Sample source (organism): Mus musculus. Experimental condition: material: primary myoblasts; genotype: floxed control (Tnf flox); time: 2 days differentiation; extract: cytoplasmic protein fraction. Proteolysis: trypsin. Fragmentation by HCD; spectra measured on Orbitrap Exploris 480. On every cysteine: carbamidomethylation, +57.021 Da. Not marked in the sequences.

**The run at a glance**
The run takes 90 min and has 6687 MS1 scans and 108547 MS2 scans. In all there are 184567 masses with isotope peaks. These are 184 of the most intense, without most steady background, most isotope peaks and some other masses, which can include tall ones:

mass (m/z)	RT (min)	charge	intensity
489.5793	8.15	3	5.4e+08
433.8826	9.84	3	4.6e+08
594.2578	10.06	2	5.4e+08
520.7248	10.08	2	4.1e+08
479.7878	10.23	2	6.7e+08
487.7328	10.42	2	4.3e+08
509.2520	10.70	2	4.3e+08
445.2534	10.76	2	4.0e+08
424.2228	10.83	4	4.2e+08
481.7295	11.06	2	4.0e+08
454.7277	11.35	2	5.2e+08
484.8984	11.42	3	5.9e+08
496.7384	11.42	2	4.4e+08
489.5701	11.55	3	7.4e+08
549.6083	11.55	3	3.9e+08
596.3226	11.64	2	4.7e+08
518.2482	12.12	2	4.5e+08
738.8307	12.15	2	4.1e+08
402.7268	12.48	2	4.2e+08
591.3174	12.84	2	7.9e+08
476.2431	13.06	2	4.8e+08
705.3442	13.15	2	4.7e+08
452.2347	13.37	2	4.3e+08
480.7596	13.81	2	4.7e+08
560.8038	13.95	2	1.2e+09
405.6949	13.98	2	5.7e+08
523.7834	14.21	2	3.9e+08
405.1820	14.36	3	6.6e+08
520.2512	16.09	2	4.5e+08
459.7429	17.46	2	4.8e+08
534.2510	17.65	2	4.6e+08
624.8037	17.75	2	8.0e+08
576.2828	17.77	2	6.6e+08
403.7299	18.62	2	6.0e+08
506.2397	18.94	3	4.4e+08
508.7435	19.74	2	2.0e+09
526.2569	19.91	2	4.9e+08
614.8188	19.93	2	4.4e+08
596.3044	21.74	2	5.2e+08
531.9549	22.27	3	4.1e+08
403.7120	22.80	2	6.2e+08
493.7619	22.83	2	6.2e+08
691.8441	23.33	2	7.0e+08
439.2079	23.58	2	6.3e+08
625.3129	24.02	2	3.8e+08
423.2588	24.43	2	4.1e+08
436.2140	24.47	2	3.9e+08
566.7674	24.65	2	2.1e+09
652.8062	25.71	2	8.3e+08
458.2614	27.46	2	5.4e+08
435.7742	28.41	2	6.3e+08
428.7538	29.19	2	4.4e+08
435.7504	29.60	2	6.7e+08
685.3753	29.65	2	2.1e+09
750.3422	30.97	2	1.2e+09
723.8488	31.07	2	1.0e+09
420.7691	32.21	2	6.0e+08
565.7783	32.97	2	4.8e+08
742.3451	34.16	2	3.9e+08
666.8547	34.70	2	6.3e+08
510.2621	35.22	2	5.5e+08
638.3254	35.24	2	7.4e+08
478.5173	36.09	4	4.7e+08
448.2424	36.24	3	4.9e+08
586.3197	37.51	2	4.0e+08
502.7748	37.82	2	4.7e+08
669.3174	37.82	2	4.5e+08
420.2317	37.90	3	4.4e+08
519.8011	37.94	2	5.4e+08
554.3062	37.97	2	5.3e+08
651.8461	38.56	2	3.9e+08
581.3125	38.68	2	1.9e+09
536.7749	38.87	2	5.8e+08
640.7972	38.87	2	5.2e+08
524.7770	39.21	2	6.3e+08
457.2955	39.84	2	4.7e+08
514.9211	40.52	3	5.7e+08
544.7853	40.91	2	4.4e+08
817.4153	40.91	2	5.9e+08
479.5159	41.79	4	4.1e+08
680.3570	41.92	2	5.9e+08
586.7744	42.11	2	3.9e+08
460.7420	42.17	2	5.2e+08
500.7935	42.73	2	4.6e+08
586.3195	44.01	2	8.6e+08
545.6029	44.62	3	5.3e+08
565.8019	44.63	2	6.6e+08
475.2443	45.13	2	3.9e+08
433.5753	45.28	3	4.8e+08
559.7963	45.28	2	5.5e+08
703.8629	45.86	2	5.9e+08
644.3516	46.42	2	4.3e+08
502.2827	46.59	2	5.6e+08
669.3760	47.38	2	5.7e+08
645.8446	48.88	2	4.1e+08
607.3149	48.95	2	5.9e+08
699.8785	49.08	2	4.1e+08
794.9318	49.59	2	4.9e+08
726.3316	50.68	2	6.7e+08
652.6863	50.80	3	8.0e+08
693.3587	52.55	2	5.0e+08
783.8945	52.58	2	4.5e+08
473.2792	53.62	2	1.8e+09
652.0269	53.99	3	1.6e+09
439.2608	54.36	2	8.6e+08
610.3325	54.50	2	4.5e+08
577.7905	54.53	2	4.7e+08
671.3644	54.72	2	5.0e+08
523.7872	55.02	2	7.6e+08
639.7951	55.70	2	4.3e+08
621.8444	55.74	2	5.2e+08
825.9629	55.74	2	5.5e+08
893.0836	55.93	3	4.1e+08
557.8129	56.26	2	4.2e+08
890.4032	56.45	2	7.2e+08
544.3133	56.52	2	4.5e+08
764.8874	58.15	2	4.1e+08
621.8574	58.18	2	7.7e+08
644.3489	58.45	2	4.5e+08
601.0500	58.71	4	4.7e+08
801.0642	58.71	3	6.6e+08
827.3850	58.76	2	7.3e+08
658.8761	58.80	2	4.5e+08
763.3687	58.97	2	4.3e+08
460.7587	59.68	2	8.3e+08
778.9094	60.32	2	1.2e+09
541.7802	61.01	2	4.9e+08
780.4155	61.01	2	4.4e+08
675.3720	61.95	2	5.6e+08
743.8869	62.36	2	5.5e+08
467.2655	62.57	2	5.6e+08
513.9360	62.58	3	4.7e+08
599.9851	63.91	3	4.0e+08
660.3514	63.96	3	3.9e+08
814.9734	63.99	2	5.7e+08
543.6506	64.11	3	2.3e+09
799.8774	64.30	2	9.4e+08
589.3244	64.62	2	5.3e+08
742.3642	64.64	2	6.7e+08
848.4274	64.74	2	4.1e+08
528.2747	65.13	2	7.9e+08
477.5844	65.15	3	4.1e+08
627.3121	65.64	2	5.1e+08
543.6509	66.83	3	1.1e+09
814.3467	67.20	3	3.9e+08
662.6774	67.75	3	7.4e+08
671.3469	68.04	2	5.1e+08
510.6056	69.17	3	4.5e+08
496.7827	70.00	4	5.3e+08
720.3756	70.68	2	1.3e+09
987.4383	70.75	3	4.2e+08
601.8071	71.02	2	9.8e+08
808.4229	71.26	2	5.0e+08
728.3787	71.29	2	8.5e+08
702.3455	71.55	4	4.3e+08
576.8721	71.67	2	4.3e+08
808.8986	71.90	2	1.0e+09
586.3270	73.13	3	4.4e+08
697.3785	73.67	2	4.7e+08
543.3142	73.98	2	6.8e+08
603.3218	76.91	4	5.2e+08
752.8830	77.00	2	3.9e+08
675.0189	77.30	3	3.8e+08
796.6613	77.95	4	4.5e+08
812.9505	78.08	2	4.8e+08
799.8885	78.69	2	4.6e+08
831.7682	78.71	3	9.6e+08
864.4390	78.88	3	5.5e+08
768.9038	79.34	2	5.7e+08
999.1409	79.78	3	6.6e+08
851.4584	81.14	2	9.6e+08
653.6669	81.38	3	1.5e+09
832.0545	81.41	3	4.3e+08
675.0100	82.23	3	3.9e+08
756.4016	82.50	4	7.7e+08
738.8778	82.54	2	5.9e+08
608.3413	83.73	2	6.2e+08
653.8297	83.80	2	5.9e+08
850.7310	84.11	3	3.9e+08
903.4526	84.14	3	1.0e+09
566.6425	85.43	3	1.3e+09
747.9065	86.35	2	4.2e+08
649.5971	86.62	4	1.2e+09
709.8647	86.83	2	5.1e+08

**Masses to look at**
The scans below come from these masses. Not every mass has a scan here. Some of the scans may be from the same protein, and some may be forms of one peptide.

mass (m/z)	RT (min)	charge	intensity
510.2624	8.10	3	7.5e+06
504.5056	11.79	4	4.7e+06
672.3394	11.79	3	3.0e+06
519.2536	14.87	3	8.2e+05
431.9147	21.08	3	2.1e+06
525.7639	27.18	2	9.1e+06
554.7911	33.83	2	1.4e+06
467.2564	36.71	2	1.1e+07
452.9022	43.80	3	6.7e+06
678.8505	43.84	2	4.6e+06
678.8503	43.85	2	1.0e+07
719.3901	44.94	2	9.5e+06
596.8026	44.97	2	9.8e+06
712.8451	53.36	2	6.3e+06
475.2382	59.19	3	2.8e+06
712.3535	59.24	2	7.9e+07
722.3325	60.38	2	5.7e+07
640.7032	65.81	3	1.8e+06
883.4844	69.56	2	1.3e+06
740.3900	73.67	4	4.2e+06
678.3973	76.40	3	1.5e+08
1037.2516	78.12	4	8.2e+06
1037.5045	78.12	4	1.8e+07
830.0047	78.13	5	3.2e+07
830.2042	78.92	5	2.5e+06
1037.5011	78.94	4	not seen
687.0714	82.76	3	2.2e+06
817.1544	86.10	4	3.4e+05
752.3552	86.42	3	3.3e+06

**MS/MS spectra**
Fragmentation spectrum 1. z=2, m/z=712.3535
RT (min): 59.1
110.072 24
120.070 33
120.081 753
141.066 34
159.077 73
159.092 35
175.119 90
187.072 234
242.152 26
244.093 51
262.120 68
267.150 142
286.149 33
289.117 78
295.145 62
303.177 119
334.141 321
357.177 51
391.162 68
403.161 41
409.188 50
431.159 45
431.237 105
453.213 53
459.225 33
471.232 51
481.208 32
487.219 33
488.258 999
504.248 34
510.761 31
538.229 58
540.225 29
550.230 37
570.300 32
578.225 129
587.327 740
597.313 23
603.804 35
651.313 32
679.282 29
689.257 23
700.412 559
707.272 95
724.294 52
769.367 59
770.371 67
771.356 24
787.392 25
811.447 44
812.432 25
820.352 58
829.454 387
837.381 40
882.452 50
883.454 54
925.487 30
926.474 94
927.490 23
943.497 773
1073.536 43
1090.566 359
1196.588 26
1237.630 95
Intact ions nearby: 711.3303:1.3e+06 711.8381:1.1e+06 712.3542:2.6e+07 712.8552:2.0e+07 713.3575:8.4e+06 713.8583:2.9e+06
Candidate sequences:
1. GEFFNELVGQQR [firm, 99%]
Annotated peaks: y4 (488.258) | y8 (943.497) | Imm-F (120.081) | y5 (587.327) | y6 (700.412) | y7 (829.454) | y9 (1090.566) | b3 (334.141) | b2 (187.072) | internal-FF-CO (267.150) | b5-NH3 (578.225) | y2 (303.177) | y3 (431.237) | b6-NH3 (707.272) | y10 (1237.630) | y8-NH3 (926.474) | y1 (175.119) | a2 (159.077) | internal-FNE (391.162) | internal-FN (262.120) | internal-FF (295.145) | b7-NH3 (820.352) | internal-EFFN (538.229) | a4 (453.213) | b6 (724.294) | y4-NH3 (471.232) | internal-NEL (357.177) | internal-NE (244.093) | internal-FFN (409.188) | y7-H2O (811.447) | y9-NH3 (1073.536) | b7 (837.381) | internal-FNEL (504.248) | y2-NH3 (286.149) | y5-NH3 (570.300) | b4 (481.208) | y8-H2O (925.487) | y7-NH3 (812.432)

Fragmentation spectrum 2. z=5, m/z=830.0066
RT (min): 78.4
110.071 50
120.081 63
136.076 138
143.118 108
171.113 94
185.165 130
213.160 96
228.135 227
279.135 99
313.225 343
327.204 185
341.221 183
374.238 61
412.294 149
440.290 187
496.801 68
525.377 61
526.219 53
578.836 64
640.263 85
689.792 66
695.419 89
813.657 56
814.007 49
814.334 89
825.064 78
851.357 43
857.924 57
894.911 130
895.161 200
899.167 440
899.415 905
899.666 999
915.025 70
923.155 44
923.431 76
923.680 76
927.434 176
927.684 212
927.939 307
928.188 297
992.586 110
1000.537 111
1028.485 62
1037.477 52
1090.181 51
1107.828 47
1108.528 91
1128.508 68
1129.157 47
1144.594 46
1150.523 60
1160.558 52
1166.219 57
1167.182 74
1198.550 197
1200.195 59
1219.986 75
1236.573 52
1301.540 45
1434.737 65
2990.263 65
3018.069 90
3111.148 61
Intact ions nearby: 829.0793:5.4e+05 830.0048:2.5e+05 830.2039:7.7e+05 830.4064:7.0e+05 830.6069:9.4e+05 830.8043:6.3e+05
Candidate sequences:
1. LGGIVLPNDGQCHLENNVYTMSHYYDYPSIAHLVQK [good, 90%]
Annotated peaks: a4 (313.225) | b3 (228.135) | y30+++ (1198.550) | b5 (440.290) | b4 (341.221) | a5 (412.294) | Imm-Y (136.076) | y9 (992.586) | a2 (143.118) | b2 (171.113) | y18++ (1108.528) | y6 (695.419) | y9++ (496.801) | y3 (374.238) | Imm-H (110.071)

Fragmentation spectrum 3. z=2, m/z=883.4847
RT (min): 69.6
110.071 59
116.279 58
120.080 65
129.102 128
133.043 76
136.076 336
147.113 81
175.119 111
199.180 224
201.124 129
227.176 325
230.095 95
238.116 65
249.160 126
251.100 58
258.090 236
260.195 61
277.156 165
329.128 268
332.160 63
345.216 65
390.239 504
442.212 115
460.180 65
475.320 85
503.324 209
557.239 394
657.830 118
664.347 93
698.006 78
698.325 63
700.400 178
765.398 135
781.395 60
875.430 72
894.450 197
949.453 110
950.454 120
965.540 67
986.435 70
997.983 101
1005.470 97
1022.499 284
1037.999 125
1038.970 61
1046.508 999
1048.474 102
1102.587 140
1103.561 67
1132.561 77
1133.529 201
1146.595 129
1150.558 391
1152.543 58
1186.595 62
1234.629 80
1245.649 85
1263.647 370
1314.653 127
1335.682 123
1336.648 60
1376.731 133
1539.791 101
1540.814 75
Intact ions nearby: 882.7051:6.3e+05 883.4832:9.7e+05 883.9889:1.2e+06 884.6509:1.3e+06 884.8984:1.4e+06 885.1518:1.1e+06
Candidate sequences:
1. LLYLLQQETSSTELK [firm, 99%]
Annotated peaks: b3 (390.239) | y10 (1150.558) | y11 (1263.647) | Imm-Y (136.076) | b2 (227.176) | y9 (1022.499) | a2 (199.180) | b4 (503.324) | y10-NH3 (1133.529) | y8 (894.450) | internal-LY (277.156) | y7 (765.398) | y12 (1376.731) | y1-H2O (129.102) | internal-LY-CO (249.160) | y13 (1539.791) | y9-NH3 (1005.470) | y6 (664.347) | y11-H2O (1245.649) | y1 (147.113) | y10-H2O (1132.561) | y2 (260.195)

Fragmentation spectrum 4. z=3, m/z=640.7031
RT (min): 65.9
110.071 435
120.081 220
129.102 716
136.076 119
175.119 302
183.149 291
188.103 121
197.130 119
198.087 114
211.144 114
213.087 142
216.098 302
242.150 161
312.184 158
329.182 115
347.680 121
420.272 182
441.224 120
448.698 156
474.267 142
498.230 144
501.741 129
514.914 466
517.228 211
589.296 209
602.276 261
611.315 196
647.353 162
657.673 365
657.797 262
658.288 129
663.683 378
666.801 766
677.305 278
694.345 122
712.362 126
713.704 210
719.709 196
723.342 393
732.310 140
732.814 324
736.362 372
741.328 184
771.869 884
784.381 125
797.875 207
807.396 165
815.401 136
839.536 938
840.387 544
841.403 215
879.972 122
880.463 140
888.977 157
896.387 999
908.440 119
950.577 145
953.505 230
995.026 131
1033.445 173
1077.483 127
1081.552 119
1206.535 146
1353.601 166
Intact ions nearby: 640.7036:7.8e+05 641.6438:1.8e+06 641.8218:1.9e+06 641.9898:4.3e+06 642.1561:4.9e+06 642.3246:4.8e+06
Candidate sequences:
1. RPEDITQIQPQQLLLK [good, 85%]
2. something unlisted [speculative, 15%]
Annotated peaks: y7 (839.536) | y1-H2O (129.102) | b8 (953.505) | b5 (611.315) | y7++ (420.272) | y8-NH3 (950.577) | b4 (498.230) | b6 (712.362) | b6-H2O (694.345) | b6-H2O++ (347.680)

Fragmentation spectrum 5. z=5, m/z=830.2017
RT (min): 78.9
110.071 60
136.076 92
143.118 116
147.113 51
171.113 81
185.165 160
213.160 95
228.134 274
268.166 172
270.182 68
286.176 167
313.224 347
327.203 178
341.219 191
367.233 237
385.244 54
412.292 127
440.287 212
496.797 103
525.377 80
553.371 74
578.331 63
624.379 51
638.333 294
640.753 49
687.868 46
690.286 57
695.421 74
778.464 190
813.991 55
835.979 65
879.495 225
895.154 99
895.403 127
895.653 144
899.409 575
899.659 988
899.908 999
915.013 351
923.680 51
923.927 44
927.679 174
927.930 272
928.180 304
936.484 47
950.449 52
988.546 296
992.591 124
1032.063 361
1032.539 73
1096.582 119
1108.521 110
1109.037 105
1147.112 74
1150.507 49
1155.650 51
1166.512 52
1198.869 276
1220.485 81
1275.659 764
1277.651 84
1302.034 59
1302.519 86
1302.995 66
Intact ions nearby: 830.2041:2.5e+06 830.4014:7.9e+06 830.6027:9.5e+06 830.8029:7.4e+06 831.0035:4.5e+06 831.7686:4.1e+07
Candidate sequences:
1. LGGIVLPNDGQCHLENN[+0.9840]VYTMSHYYDYPSIAHLVQK [speculative, 35%]
2. LGGIVLPNDGQCHLEN[+0.9840]NVYTMSHYYDYPSIAHLVQK [speculative, 35%]
3. LGGIVLPNDGQCHLENNVYTMSHYYDYPSIAHLVQK with an M+1 precursor [speculative, 10%]
4. something unlisted [speculative, 20%]
Annotated peaks under the best match: a4 (313.224) | y30+++ (1198.869) | b3 (228.134) | b9 (879.495) | b5 (440.287) | b4 (341.219) | internal-GGIV (327.203) | a5 (412.292) | y9 (992.591) | a2 (143.118) | y18++ (1108.521) | y9++ (496.797) | Imm-Y (136.076) | b2 (171.113) | a6 (525.377) | b6 (553.371) | y6 (695.421) | internal-GIV (270.182) | y10++ (578.331) | Imm-H (110.071) | y29+++ (1166.512) | y5 (624.379) | y10 (1155.650) | y1 (147.113)

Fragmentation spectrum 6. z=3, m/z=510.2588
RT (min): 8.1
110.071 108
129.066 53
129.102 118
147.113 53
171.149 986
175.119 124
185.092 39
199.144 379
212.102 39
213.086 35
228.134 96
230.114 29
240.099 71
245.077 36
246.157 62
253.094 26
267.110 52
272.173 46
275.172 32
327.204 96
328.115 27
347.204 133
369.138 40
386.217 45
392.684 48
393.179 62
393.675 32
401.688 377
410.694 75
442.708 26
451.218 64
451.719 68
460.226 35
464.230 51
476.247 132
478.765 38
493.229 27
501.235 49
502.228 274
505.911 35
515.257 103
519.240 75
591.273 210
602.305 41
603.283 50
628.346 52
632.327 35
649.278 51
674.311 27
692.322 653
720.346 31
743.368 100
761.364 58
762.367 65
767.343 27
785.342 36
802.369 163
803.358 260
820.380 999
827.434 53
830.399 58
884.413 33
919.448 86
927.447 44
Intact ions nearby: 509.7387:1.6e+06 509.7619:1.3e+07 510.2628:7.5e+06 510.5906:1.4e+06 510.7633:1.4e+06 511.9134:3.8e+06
Candidate sequences:
1. KKGCQPSDIENPR [firm, 99%]
Annotated peaks: y12-NH3++ (692.322) | y1 (175.119) | b2++ (129.102) | y4 (515.257) | y6 (743.368) | b8++ 13C (451.719) | b8++ (451.218) | y7 (830.399) | y5 (628.346) | y8++ (464.230) | y2 (272.173) | y3 (386.217) | y8 (927.447) | b5 (602.305) | b8-NH3++ (442.708)

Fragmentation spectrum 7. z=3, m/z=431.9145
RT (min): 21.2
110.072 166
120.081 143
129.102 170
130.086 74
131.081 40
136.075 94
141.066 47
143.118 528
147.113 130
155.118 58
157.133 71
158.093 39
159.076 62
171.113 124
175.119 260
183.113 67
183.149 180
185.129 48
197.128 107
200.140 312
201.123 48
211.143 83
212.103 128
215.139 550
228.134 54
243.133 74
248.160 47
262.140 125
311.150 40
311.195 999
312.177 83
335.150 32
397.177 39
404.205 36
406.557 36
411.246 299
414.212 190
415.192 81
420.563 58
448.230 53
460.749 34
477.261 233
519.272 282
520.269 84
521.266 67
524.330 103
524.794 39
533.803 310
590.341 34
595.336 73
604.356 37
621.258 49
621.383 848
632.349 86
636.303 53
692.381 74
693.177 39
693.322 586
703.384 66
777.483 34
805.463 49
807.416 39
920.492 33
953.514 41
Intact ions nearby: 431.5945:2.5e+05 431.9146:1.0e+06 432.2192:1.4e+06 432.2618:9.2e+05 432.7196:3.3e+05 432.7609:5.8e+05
Candidate sequences:
1. NLLSTRPHIDK [firm, 98%]
Annotated peaks: a2 (200.140) | y9++ (533.803) | y8++ (477.261) | y1-H2O (129.102) | Imm-H (110.072) | y1 (147.113) | y2 (262.140) | y1-NH3 (130.086) | b2 (228.134) | y8 (953.514) | y9-H2O++ (524.794) | y10++ (590.341)

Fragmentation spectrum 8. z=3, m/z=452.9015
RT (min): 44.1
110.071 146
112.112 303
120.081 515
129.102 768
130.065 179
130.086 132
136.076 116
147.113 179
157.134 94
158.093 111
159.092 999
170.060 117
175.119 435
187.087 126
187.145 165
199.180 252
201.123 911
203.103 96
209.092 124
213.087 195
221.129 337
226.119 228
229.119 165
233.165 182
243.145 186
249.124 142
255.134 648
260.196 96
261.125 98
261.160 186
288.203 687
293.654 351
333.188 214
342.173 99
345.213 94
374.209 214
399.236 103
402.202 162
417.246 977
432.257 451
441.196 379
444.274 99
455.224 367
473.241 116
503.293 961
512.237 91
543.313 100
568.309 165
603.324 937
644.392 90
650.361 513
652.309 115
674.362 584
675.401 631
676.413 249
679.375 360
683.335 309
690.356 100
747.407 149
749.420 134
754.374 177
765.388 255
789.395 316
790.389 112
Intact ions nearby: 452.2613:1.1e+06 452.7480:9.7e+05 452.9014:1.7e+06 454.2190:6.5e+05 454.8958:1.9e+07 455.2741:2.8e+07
Candidate sequences:
1. NKPDIDAWELR [firm, 98%]
Annotated peaks: Imm-W (159.092) | y3 (417.246) | y4 (603.324) | y2 (288.203) | y5 (674.362) | y1 (175.119) | internal-PDID (441.196) | b4 (455.224) | y4-NH3++ (293.654) | y6 (789.395) | b6 (683.335) | b2-NH3 (226.119) | b2 (243.145) | b7 (754.374) | b5 (568.309) | y1-NH3 (158.093) | y3-H2O (399.236) | b6++ (342.173) | internal-PDIDA (512.237)

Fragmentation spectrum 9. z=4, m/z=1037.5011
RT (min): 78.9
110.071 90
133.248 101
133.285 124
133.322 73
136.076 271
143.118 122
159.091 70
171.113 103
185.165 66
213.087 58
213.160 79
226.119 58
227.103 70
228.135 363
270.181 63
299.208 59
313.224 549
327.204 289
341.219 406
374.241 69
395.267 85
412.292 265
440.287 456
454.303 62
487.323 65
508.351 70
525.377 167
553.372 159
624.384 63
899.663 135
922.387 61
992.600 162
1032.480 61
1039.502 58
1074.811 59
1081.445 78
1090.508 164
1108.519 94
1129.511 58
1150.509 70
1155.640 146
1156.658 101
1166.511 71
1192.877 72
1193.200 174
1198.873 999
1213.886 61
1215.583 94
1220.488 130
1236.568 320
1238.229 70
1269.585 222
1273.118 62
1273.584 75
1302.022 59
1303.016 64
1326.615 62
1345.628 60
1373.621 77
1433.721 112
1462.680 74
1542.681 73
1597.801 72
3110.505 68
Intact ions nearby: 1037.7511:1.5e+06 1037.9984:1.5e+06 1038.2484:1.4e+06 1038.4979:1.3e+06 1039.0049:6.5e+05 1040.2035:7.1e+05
Candidate sequences:
1. LGGIVLPNDGQCHLENN[+0.9840]VYTMSHYYDYPSIAHLVQK [tentative, 45%]
2. LGGIVLPN[+0.9840]DGQCHLENNVYTMSHYYDYPSIAHLVQK [speculative, 15%]
3. LGGIVLPNDGQCHLEN[+0.9840]NVYTMSHYYDYPSIAHLVQK [speculative, 15%]
4. LGGIVLPNDGQCHLENNVYTMSHYYDYPSIAHLVQK with an M+1 precursor [speculative, 10%]
5. something unlisted [speculative, 15%]
Annotated peaks under the best match: y30+++ (1198.873) | a4 (313.224) | b5 (440.287) | b4 (341.219) | b3 (228.135) | y31+++ (1236.568) | internal-GGIV (327.204) | Imm-Y (136.076) | a5 (412.292) | y32+++ (1269.585) | a6 (525.377) | y9 (992.600) | b6 (553.372) | y10 (1155.640) | a2 (143.118) | y12 (1433.721) | b2 (171.113) | y20++ (1215.583) | y18++ (1108.519) | Imm-H (110.071) | internal-IV (213.160) | y29+++ (1166.511) | y3 (374.241) | internal-IV-CO (185.165) | y4 (487.323) | y5 (624.384) | internal-GIV (270.181) | b19-NH3++ (1039.502)

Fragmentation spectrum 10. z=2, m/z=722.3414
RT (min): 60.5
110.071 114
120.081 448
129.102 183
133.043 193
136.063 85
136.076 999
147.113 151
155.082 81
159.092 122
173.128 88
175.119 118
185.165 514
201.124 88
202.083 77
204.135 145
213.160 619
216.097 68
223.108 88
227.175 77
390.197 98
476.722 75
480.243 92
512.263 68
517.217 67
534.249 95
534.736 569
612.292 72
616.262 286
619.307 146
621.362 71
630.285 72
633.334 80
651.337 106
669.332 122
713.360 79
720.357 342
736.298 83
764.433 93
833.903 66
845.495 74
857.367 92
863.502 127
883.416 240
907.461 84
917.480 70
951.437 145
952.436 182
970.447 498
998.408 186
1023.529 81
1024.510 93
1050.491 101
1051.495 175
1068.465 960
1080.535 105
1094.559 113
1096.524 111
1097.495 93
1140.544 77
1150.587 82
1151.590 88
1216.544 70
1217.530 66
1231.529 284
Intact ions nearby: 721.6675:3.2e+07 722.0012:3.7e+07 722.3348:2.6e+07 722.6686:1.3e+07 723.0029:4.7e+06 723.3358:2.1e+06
Candidate sequences:
1. LVYDKCDRSCK [tentative, 40%]
2. something unlisted [tentative, 60%]
Annotated peaks: Imm-Y (136.076) | y8 (1068.465) | b2 (213.160) | y8++ (534.736) | a2 (185.165) | y9++ (616.262) | y9 (1231.529) | Imm-C(cam) (133.043) | y1-H2O (129.102) | y1 (147.113) | b8 (1050.491) | b6++ (390.197)
Probably mixed in: EIGTHILVCAVSYTTQGGEK (3+, m/z 721.70): y6 (619.307) | y7 (720.357) | b7 (764.433) | b8 (863.502) | y8 (883.416) | y9 (970.447) | b9 (1023.529)

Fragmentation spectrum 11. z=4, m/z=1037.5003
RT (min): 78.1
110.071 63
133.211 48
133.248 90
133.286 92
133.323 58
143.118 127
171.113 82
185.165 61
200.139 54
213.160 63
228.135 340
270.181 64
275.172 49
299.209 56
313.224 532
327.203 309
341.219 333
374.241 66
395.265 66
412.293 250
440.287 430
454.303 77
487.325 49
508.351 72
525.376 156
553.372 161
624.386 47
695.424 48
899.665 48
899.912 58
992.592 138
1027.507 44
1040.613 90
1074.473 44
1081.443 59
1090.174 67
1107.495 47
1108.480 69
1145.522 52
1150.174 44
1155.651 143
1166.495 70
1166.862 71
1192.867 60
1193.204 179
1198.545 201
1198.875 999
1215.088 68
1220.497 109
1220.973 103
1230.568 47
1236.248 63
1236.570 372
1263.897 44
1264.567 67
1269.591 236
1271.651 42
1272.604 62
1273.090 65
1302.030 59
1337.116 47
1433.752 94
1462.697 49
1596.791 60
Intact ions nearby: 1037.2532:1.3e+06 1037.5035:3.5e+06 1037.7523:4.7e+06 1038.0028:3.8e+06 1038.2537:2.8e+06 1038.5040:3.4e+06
Relative to scan 2, this peptide measures about 0.98 Da heavier. Recurring here: scan 2's b2, b3, b4, b5, y3, y6 and y9. Moved by the same mass, divided by the ion's charge: that scan's y30+++ to 1198.875.
Candidate sequences:
1. LGGIVLPNDGQCHLEN[+0.9840]NVYTMSHYYDYPSIAHLVQK [fair, 80%]
2. LGGIVLPNDGQCHLENN[+0.9840]VYTMSHYYDYPSIAHLVQK [speculative, 15%]
Annotated peaks under the best match: y30+++ (1198.875) | a4 (313.224) | b5 (440.287) | y31+++ (1236.570) | b3 (228.135) | b4 (341.219) | internal-GGIV (327.203) | a5 (412.293) | y32+++ (1269.591) | b22-H2O++ (1198.545) | b6 (553.372) | a6 (525.376) | y10 (1155.651) | y9 (992.592) | a2 (143.118) | y12 (1433.752) | b2 (171.113) | y20++ (1215.088) | y27+++ (1090.174) | y3 (374.241) | internal-GIV (270.181) | Imm-H (110.071) | internal-IV (213.160) | y21++ (1272.604) | internal-IV-CO (185.165) | a3 (200.139) | y2 (275.172) | y4 (487.325) | y6 (695.424) | y22++ (1337.116) | y5 (624.386)

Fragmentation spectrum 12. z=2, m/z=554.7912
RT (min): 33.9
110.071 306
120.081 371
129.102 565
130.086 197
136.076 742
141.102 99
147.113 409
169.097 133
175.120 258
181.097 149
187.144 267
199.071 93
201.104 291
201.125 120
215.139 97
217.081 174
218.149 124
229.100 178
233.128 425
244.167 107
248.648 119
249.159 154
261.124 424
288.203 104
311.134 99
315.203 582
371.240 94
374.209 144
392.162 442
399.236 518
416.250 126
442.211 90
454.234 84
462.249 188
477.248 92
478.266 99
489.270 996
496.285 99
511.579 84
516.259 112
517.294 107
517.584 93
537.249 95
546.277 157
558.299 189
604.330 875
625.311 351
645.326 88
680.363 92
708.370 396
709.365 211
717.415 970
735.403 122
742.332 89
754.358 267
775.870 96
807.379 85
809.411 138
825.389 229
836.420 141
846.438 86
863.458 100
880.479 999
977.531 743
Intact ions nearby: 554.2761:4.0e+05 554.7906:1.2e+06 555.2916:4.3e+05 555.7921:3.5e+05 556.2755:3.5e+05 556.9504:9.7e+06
Candidate sequences:
1. MPYISTTPAK [firm, 99%]
Annotated peaks: y8 (880.479) | y9++ (489.270) | y7 (717.415) | y6 (604.330) | y9 (977.531) | Imm-Y (136.076) | y3 (315.203) | y1-H2O (129.102) | b3 (392.162) | internal-PY-CO (233.128) | internal-PY (261.124) | y1 (147.113) | a2 (201.104) | y1-NH3 (130.086) | b2 (229.100) | precursor-NH3++ (546.277) | internal-PYI (374.209) | internal-PA (169.097) | y4 (416.250) | y2 (218.149) | y2-NH3 (201.125) | y5 (517.294) | y8-NH3 (863.458) | internal-PA-CO (141.102)

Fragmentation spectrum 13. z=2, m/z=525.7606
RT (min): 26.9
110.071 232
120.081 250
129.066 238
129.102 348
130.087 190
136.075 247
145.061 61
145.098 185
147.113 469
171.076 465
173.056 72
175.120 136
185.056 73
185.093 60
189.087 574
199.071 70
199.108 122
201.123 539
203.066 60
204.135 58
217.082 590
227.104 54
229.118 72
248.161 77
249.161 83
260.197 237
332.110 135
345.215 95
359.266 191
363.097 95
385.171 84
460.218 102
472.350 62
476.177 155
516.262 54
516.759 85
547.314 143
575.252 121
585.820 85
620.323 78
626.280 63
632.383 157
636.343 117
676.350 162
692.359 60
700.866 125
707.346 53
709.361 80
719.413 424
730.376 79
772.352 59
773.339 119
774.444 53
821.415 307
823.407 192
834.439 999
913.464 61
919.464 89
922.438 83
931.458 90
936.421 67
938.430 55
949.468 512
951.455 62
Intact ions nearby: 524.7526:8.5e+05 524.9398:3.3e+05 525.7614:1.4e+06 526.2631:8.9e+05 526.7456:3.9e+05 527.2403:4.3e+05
Candidate sequences:
1. TDDSCIVLK [firm, 99%]
Annotated peaks: y7 (834.439) | b2 (217.082) | a2 (189.087) | y8 (949.468) | y1 (147.113) | y6 (719.413) | y1-H2O (129.102) | y2 (260.197) | y3 (359.266) | y1-NH3 (130.087) | y5 (632.383) | b3 (332.110) | internal-DSC (363.097) | y8-H2O (931.458) | precursor-H2O++ (516.759) | internal-DS-H2O (185.056) | b2-H2O (199.071) | y4 (472.350) | internal-DS (203.066)

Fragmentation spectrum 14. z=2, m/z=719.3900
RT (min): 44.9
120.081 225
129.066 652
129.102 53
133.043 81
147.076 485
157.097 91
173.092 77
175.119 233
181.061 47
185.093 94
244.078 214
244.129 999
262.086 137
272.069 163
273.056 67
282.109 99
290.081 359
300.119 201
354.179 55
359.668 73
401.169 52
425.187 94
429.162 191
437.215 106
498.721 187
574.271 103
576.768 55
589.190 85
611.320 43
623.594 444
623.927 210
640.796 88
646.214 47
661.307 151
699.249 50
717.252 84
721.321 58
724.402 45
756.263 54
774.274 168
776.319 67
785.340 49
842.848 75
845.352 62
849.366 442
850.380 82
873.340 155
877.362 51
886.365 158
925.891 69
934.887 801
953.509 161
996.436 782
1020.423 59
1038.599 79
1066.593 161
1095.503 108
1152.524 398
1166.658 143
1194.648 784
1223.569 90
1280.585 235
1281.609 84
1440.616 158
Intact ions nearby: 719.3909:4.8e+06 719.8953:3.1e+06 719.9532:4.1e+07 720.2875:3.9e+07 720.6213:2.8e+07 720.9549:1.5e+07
Candidate sequences:
1. LRPEDITQIQPQ [firm, 99%]
Annotated peaks: y2 (244.129) | b10 (1194.648) | y1-H2O (129.066) | y1 (147.076) | b8 (953.509) | b9 (1066.593) | a10 (1166.658) | a9 (1038.599) | y3-H2O (354.179) | b6 (724.402) | b5 (611.320)

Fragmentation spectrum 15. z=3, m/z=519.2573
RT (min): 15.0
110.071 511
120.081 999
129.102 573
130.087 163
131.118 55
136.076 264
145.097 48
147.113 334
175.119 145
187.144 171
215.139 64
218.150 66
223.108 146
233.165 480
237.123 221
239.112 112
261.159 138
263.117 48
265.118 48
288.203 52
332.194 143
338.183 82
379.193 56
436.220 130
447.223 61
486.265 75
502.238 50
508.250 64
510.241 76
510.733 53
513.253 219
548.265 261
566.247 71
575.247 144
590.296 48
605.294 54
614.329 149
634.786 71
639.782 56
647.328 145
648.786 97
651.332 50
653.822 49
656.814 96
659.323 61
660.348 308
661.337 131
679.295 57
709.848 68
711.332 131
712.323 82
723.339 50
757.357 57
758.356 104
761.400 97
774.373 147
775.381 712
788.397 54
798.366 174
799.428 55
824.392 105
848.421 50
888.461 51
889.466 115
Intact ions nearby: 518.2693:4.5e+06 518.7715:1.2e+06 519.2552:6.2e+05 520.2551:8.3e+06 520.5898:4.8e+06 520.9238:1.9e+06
Candidate sequences:
1. HTLSSQNHDEFLK [firm, 99%]
Annotated peaks: Imm-F (120.081) | y1-H2O (129.102) | Imm-H (110.071) | y1 (147.113) | precursor-H2O+++ (513.253) | y1-NH3 (130.087) | b10++ (575.247) | b2 (239.112) | b11++ (648.786) | b10-H2O++ (566.247) | y12++ (709.848) | b5-H2O (508.250) | y11++ (659.323) | b11-H2O++ (639.782) | y6 (788.397) | b9++ (510.733) | y5 (651.332)

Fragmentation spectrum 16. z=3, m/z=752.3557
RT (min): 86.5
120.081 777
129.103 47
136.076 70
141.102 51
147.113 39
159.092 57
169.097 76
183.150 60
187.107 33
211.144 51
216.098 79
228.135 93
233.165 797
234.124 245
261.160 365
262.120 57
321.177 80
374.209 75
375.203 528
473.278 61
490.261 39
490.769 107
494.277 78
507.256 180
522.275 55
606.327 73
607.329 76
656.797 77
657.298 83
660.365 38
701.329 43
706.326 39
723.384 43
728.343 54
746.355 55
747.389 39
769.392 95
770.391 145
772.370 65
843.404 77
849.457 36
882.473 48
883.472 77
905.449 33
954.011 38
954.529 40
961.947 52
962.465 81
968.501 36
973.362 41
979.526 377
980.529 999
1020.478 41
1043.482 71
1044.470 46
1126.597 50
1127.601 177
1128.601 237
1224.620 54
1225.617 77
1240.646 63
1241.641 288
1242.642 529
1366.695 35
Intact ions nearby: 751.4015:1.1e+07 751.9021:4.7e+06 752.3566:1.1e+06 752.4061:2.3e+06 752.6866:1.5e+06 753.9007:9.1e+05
Candidate sequences: no reliable match

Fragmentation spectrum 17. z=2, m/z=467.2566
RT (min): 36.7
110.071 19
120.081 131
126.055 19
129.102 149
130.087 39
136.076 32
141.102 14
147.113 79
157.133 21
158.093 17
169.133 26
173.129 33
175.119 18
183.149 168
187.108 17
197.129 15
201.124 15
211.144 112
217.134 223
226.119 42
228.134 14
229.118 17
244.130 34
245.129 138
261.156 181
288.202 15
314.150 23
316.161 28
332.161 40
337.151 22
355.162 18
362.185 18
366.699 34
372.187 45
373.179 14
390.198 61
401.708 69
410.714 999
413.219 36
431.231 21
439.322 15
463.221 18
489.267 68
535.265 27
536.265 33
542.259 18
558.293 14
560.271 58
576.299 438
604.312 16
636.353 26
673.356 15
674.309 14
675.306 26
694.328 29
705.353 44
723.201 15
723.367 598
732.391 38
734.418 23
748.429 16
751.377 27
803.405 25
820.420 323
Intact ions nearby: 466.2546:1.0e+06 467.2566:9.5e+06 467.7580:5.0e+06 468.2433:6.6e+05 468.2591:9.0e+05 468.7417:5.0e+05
Candidate sequences:
1. LPFSVENK [firm, 99%]
Annotated peaks: y7++ (410.714) | y6 (723.367) | y5 (576.299) | y7 (820.420) | internal-PF-CO (217.134) | y2 (261.156) | a2 (183.149) | y1-H2O (129.102) | internal-PF (245.129) | Imm-F (120.081) | b2 (211.144) | y1 (147.113) | y7-H2O++ (401.708) | y4 (489.267) | y3 (390.198) | internal-PFSVE (560.271) | y3-H2O (372.187) | y6-H2O (705.353) | internal-PFS (332.161) | y1-NH3 (130.087) | y2-NH3 (244.130) | internal-PFS-H2O (314.150) | internal-PFSV (431.231) | y6++ (362.185) | internal-FSVE (463.221) | internal-SV (187.108) | internal-VE (229.118) | internal-VE-CO (201.124) | b6 (673.356) | y5-H2O (558.293)

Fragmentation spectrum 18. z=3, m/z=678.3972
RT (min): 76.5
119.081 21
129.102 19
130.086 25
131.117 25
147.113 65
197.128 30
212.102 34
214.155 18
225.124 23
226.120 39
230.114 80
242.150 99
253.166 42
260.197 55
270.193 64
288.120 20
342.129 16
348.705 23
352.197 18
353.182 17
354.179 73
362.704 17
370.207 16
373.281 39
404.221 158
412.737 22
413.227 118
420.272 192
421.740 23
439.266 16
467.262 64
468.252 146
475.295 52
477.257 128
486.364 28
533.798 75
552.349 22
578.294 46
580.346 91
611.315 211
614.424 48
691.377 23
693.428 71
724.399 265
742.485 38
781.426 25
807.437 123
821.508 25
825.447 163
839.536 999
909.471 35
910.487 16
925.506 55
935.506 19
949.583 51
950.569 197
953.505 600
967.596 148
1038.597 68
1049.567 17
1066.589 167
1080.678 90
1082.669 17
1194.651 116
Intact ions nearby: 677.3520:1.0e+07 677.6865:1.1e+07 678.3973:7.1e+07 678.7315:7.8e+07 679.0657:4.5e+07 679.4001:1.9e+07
Relative to scan 4, this peptide measures about 113.08 Da heavier. The peaks in common include that scan's y7 and y7++. Moved by the same mass: scan 4's b4 to 611.315 (b5 here), b5 to 724.399 (b6 here), b6 to 825.447 (b7 here), b8 to 1066.589 (b9 here).
Candidate sequences:
1. LRPEDITQIQPQQLLLK [firm, 99%]
Annotated peaks: y7 (839.536) | b8 (953.505) | b6 (724.399) | b5 (611.315) | y8-NH3 (950.569) | y7++ (420.272) | b9 (1066.589) | b7 (825.447) | b7-H2O++ (404.221) | y8 (967.596) | b8-H2O++ (468.252) | b8++ (477.257) | b7-H2O (807.437) | b7++ (413.227) | b10 (1194.651) | internal-QI (242.150) | internal-PQQLL (580.346) | y9 (1080.678) | internal-TQ (230.114) | b9++ (533.798) | internal-QPQ (354.179) | internal-PQQLLL (693.428) | a9 (1038.597) | y1 (147.113) | internal-QIQP (467.262) | b2 (270.193) | a8 (925.506) | y2 (260.197) | y5 (614.424) | b2-NH3 (253.166) | y3 (373.281) | internal-QP (226.120) | y6 (742.485) | internal-TQ-H2O (212.102) | y4 (486.364) | y1-NH3 (130.086) | y1-H2O (129.102) | internal-QI-CO (214.155) | b9-NH3 (1049.567) | b6++ (362.704) | internal-QIQ (370.207) | internal-PED (342.129)

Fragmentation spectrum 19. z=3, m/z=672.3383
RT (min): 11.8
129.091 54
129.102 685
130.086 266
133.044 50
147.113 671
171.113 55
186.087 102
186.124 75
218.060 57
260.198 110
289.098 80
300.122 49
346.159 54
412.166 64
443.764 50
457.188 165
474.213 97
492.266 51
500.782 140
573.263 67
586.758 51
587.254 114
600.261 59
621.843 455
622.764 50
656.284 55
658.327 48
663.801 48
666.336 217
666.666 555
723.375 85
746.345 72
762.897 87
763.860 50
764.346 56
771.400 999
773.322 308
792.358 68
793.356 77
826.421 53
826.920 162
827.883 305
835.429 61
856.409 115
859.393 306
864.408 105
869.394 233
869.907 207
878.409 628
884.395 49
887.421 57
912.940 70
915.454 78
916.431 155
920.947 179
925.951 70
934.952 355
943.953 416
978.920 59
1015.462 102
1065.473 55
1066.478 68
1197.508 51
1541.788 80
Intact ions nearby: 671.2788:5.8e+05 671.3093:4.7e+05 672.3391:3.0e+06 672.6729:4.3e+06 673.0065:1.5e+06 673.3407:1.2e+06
Candidate sequences:
1. KGCQPSDIENPRGSQTIK [firm, 99%]
Annotated peaks: y14++ (771.400) | y1-H2O (129.102) | y1 (147.113) | b16++ (878.409) | precursor-NH3+++ (666.666) | y11++ (621.843) | y17++ (943.953) | b17++ (934.952) | b7 (773.322) | b15++ (827.883) | y1-NH3 (130.086) | b8-NH3 (869.394) | precursor-H2O+++ (666.336) | b16-NH3++ (869.907) | b4-NH3 (457.188) | y15-NH3++ (826.920) | y9++ (500.782) | y2 (260.198) | b9 (1015.462) | b4 (474.213) | y14-NH3++ (762.897) | internal-CQ (289.098) | y14 (1541.788) | y16++ (915.454) | b2 (186.124) | b17-H2O++ (925.951) | y15++ (835.429) | internal-GC (218.060) | b3 (346.159) | y15-H2O++ (826.421) | y9-NH3++ (492.266) | b14++ (763.860) | Imm-C(cam) (133.044) | y8++ (443.764) | internal-PSD (300.122)

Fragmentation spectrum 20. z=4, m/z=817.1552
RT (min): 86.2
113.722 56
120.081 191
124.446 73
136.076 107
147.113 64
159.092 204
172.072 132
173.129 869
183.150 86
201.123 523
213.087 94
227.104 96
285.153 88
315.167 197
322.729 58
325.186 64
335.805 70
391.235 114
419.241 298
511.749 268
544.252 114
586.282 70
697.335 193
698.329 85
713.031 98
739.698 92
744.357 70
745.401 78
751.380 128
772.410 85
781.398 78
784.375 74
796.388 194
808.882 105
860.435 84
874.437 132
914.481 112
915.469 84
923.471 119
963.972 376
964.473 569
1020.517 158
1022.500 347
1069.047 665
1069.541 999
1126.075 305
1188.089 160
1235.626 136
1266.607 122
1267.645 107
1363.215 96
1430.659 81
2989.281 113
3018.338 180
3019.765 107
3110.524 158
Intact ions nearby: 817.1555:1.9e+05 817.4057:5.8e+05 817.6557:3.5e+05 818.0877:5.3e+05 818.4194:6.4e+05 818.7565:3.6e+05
Candidate sequences:
1. GNICVISIFGIHHNPSVWPDPEVYDPFR [good, 90%]
Annotated peaks: y8 (1022.500) | y3 (419.241) | y8++ (511.749) | Imm-W (159.092) | y6 (796.388) | y5 (697.335) | Imm-F (120.081) | b22++ (1235.626) | b2 (172.072) | b17++ (923.471) | b5 (544.252) | b17-H2O++ (914.481) | Imm-Y (136.076) | b3 (285.153) | b7 (744.357)

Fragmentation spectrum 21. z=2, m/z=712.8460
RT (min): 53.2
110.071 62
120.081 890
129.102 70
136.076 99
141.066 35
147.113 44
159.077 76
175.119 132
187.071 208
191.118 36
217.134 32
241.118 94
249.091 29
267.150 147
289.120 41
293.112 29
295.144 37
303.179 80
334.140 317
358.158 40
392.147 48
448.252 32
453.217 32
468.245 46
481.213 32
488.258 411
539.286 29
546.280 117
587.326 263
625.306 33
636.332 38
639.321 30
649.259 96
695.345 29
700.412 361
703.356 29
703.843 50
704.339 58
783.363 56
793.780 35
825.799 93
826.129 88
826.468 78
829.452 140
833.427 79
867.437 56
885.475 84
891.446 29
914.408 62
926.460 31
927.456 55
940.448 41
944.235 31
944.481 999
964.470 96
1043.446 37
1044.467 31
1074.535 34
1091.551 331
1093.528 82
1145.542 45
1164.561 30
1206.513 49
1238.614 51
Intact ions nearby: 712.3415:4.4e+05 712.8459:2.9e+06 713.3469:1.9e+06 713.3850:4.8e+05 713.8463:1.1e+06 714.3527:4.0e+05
Relative to scan 1, this peptide measures about 0.98 Da heavier. Recurring here: that scan's b3, b4, y1, y2, y4, y5, y6 and y7. Moved by the same mass: scan 1's y8 to 944.481, y9 to 1091.551, y10 to 1238.614.
Candidate sequences:
1. GEFFN[+0.9840]ELVGQQR [firm, 99%]
Annotated peaks: y8 (944.481) | Imm-F (120.081) | y4 (488.258) | y6 (700.412) | y9 (1091.551) | b3 (334.140) | y5 (587.326) | b2 (187.071) | internal-FF-CO (267.150) | y7 (829.452) | y1 (175.119) | y9++ (546.280) | y2 (303.179) | a2 (159.077) | precursor-H2O++ 13C (704.339) | y8-NH3 (927.456) | y10 (1238.614) | precursor-H2O++ (703.843) | internal-FN[+0.9840]E (392.147) | internal-FF (295.144) | a4 (453.217) | b4 (481.213)

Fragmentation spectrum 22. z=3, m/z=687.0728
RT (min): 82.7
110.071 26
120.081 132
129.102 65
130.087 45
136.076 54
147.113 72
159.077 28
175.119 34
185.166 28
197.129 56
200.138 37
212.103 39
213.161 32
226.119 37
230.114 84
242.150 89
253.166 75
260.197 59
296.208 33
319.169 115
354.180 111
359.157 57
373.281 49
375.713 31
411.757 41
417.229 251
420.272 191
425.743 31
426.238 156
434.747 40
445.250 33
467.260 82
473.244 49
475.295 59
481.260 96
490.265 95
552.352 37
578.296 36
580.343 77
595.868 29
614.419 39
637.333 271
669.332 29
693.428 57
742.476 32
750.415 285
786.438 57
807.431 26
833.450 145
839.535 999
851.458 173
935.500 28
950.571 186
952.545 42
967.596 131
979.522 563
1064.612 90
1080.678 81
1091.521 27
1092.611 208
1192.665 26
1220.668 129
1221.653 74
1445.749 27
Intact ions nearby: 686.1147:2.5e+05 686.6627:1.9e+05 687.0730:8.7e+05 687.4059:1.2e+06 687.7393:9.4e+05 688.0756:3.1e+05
Against scan 18, this peptide measures about 26.03 Da heavier. The peaks in common include scan 18's y2, y3, y5, y6, y7, y7++, y8 and y9. Moved by the same mass, divided by the ion's charge: scan 18's b5 to 637.333, b6 to 750.415, b6++ to 375.713, b7 to 851.458, b7++ to 426.238.
Candidate sequences:
1. [+26.0157]-LRPEDITQIQPQQLLLK [fair, 80%]
2. something unlisted [speculative, 20%]
Annotated peaks: y7 (839.535) | b8 (979.522) | b6 (750.415) | b5 (637.333) | b7-H2O++ (417.229) | b9 (1092.611) | y7++ (420.272) | y8-NH3 (950.571) | b7 (851.458) | b7++ (426.238) | b7-H2O (833.450) | y8 (967.596) | b10 (1220.668) | b5++ (319.169) | internal-QPQ (354.180) | b8-H2O++ (481.260) | b8++ (490.265) | a9 (1064.612) | internal-QI (242.150) | internal-TQ (230.114) | internal-QIQP (467.260) | y9 (1080.678) | internal-PQQLL (580.343) | y1 (147.113) | y1-H2O (129.102) | y2 (260.197) | internal-PQQLLL (693.428) | y3 (373.281) | y1-NH3 (130.087) | y7-NH3++ (411.757) | internal-TQ-H2O (212.103) | y5 (614.419) | internal-QP (226.119) | b2 (296.208) | y6 (742.476) | b6++ (375.713) | a10 (1192.665)

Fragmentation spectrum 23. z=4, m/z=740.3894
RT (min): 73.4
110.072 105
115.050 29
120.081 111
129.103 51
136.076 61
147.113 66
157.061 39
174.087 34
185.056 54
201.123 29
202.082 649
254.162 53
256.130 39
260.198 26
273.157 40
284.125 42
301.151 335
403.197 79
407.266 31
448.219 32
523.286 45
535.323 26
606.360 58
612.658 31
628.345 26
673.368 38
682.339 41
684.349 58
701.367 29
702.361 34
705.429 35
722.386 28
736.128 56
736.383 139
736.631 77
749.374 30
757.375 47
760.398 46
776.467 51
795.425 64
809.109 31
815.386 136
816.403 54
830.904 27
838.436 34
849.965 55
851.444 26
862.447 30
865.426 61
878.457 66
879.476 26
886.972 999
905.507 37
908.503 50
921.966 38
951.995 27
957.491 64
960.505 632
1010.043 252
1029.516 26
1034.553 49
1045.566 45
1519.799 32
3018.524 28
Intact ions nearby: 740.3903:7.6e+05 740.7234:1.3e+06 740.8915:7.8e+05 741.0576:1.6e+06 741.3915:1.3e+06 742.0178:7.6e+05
Candidate sequences:
1. GPDHQTILFNHGAVQNIAHLLTSPSYK [good, 90%]
Annotated peaks: precursor-NH3++++ 13C (736.383) | Imm-F (120.081) | Imm-H (110.072) | precursor-NH3++++ 13C2 (736.631) | y1 (147.113) | b18++ (957.491) | y7 (795.425) | Imm-Y (136.076) | b16++ (865.426) | b19+++ (684.349) | precursor-NH3++++ (736.128) | y16++ (849.965) | y1-H2O (129.103) | y8 (908.503) | y9++ (523.286) | y9 (1045.566) | y6 (682.339) | b17++ (921.966) | y17+++ (612.658) | b8 (862.447) | y23+++ (851.444)

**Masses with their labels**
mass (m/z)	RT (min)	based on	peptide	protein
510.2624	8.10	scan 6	KKGCQPSDIENPR	Itgb1
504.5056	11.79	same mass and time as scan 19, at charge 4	KGCQPSDIENPRGSQTIK	Itgb1
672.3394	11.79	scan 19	KGCQPSDIENPRGSQTIK	Itgb1
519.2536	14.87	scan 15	HTLSSQNHDEFLK	Cyp4f37
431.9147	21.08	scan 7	NLLSTRPHIDK	Armc8
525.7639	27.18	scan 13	TDDSCIVLK	Armc8
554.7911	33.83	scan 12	MPYISTTPAK	Itgb1
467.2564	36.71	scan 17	LPFSVENK	Cox7c
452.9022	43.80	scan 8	NKPDIDAWELR	Cox5a
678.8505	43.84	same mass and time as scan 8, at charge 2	NKPDIDAWELR	Cox5a
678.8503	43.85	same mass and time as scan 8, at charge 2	NKPDIDAWELR	Cox5a
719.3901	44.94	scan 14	LRPEDITQIQPQ	Itgb1
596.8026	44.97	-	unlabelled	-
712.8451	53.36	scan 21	GEFFN[+0.9840]ELVGQQR	Itgb1
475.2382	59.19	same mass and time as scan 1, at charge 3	GEFFNELVGQQR	Itgb1
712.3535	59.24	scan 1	GEFFNELVGQQR	Itgb1
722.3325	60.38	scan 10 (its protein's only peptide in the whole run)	LVYDKCDRSCK (only a guess)	Ppara, if the peptide is right (rests on one peptide)
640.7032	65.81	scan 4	RPEDITQIQPQQLLLK	Itgb1
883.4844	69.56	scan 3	LLYLLQQETSSTELK	Armc8
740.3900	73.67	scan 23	GPDHQTILFNHGAVQNIAHLLTSPSYK	Armc8
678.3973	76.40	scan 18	LRPEDITQIQPQQLLLK	Itgb1
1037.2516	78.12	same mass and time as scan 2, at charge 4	LGGIVLPNDGQCHLENNVYTMSHYYDYPSIAHLVQK	Itgb1
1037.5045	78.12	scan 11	LGGIVLPNDGQCHLEN[+0.9840]NVYTMSHYYDYPSIAHLVQK (site uncertain)	Itgb1
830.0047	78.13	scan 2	LGGIVLPNDGQCHLENNVYTMSHYYDYPSIAHLVQK	Itgb1
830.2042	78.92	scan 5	LGGIVLPNDGQCHLENN[+0.9840]VYTMSHYYDYPSIAHLVQK (only a guess)	Itgb1, if the peptide is right
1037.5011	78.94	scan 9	LGGIVLPNDGQCHLENN[+0.9840]VYTMSHYYDYPSIAHLVQK (modification uncertain)	Itgb1
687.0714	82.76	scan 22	[+26.0157]-LRPEDITQIQPQQLLLK (uncertain)	Itgb1, if the peptide is right
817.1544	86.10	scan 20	GNICVISIFGIHHNPSVWPDPEVYDPFR	Cyp4f37
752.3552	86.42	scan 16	unlabelled	-

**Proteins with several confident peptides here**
- Scans 1, 2, 4, 6, 9, 11, 12, 14, 18, 19 and 21: 8 peptides of Integrin beta-1 (Itgb1, P09055). These scans cover residues 72-90, 106-122, 193-202, 229-240 and 290-325 of its 798 residues. Scans 5 and 22 may belong here too.
- Scans 3, 7, 13 and 23: 4 peptides of Armadillo repeat-containing protein 8 (Armc8, Q9DBR3). These scans cover residues 66-80, 177-203, 271-279 and 537-547 of its 673 residues.
- Scans 15 and 20: 2 peptides of Cytochrome P450, family 4, subfamily f, polypeptide 37 (Cyp4f37, Q3V1F1). These scans cover residues 276-288 and 417-444 of its 546 residues.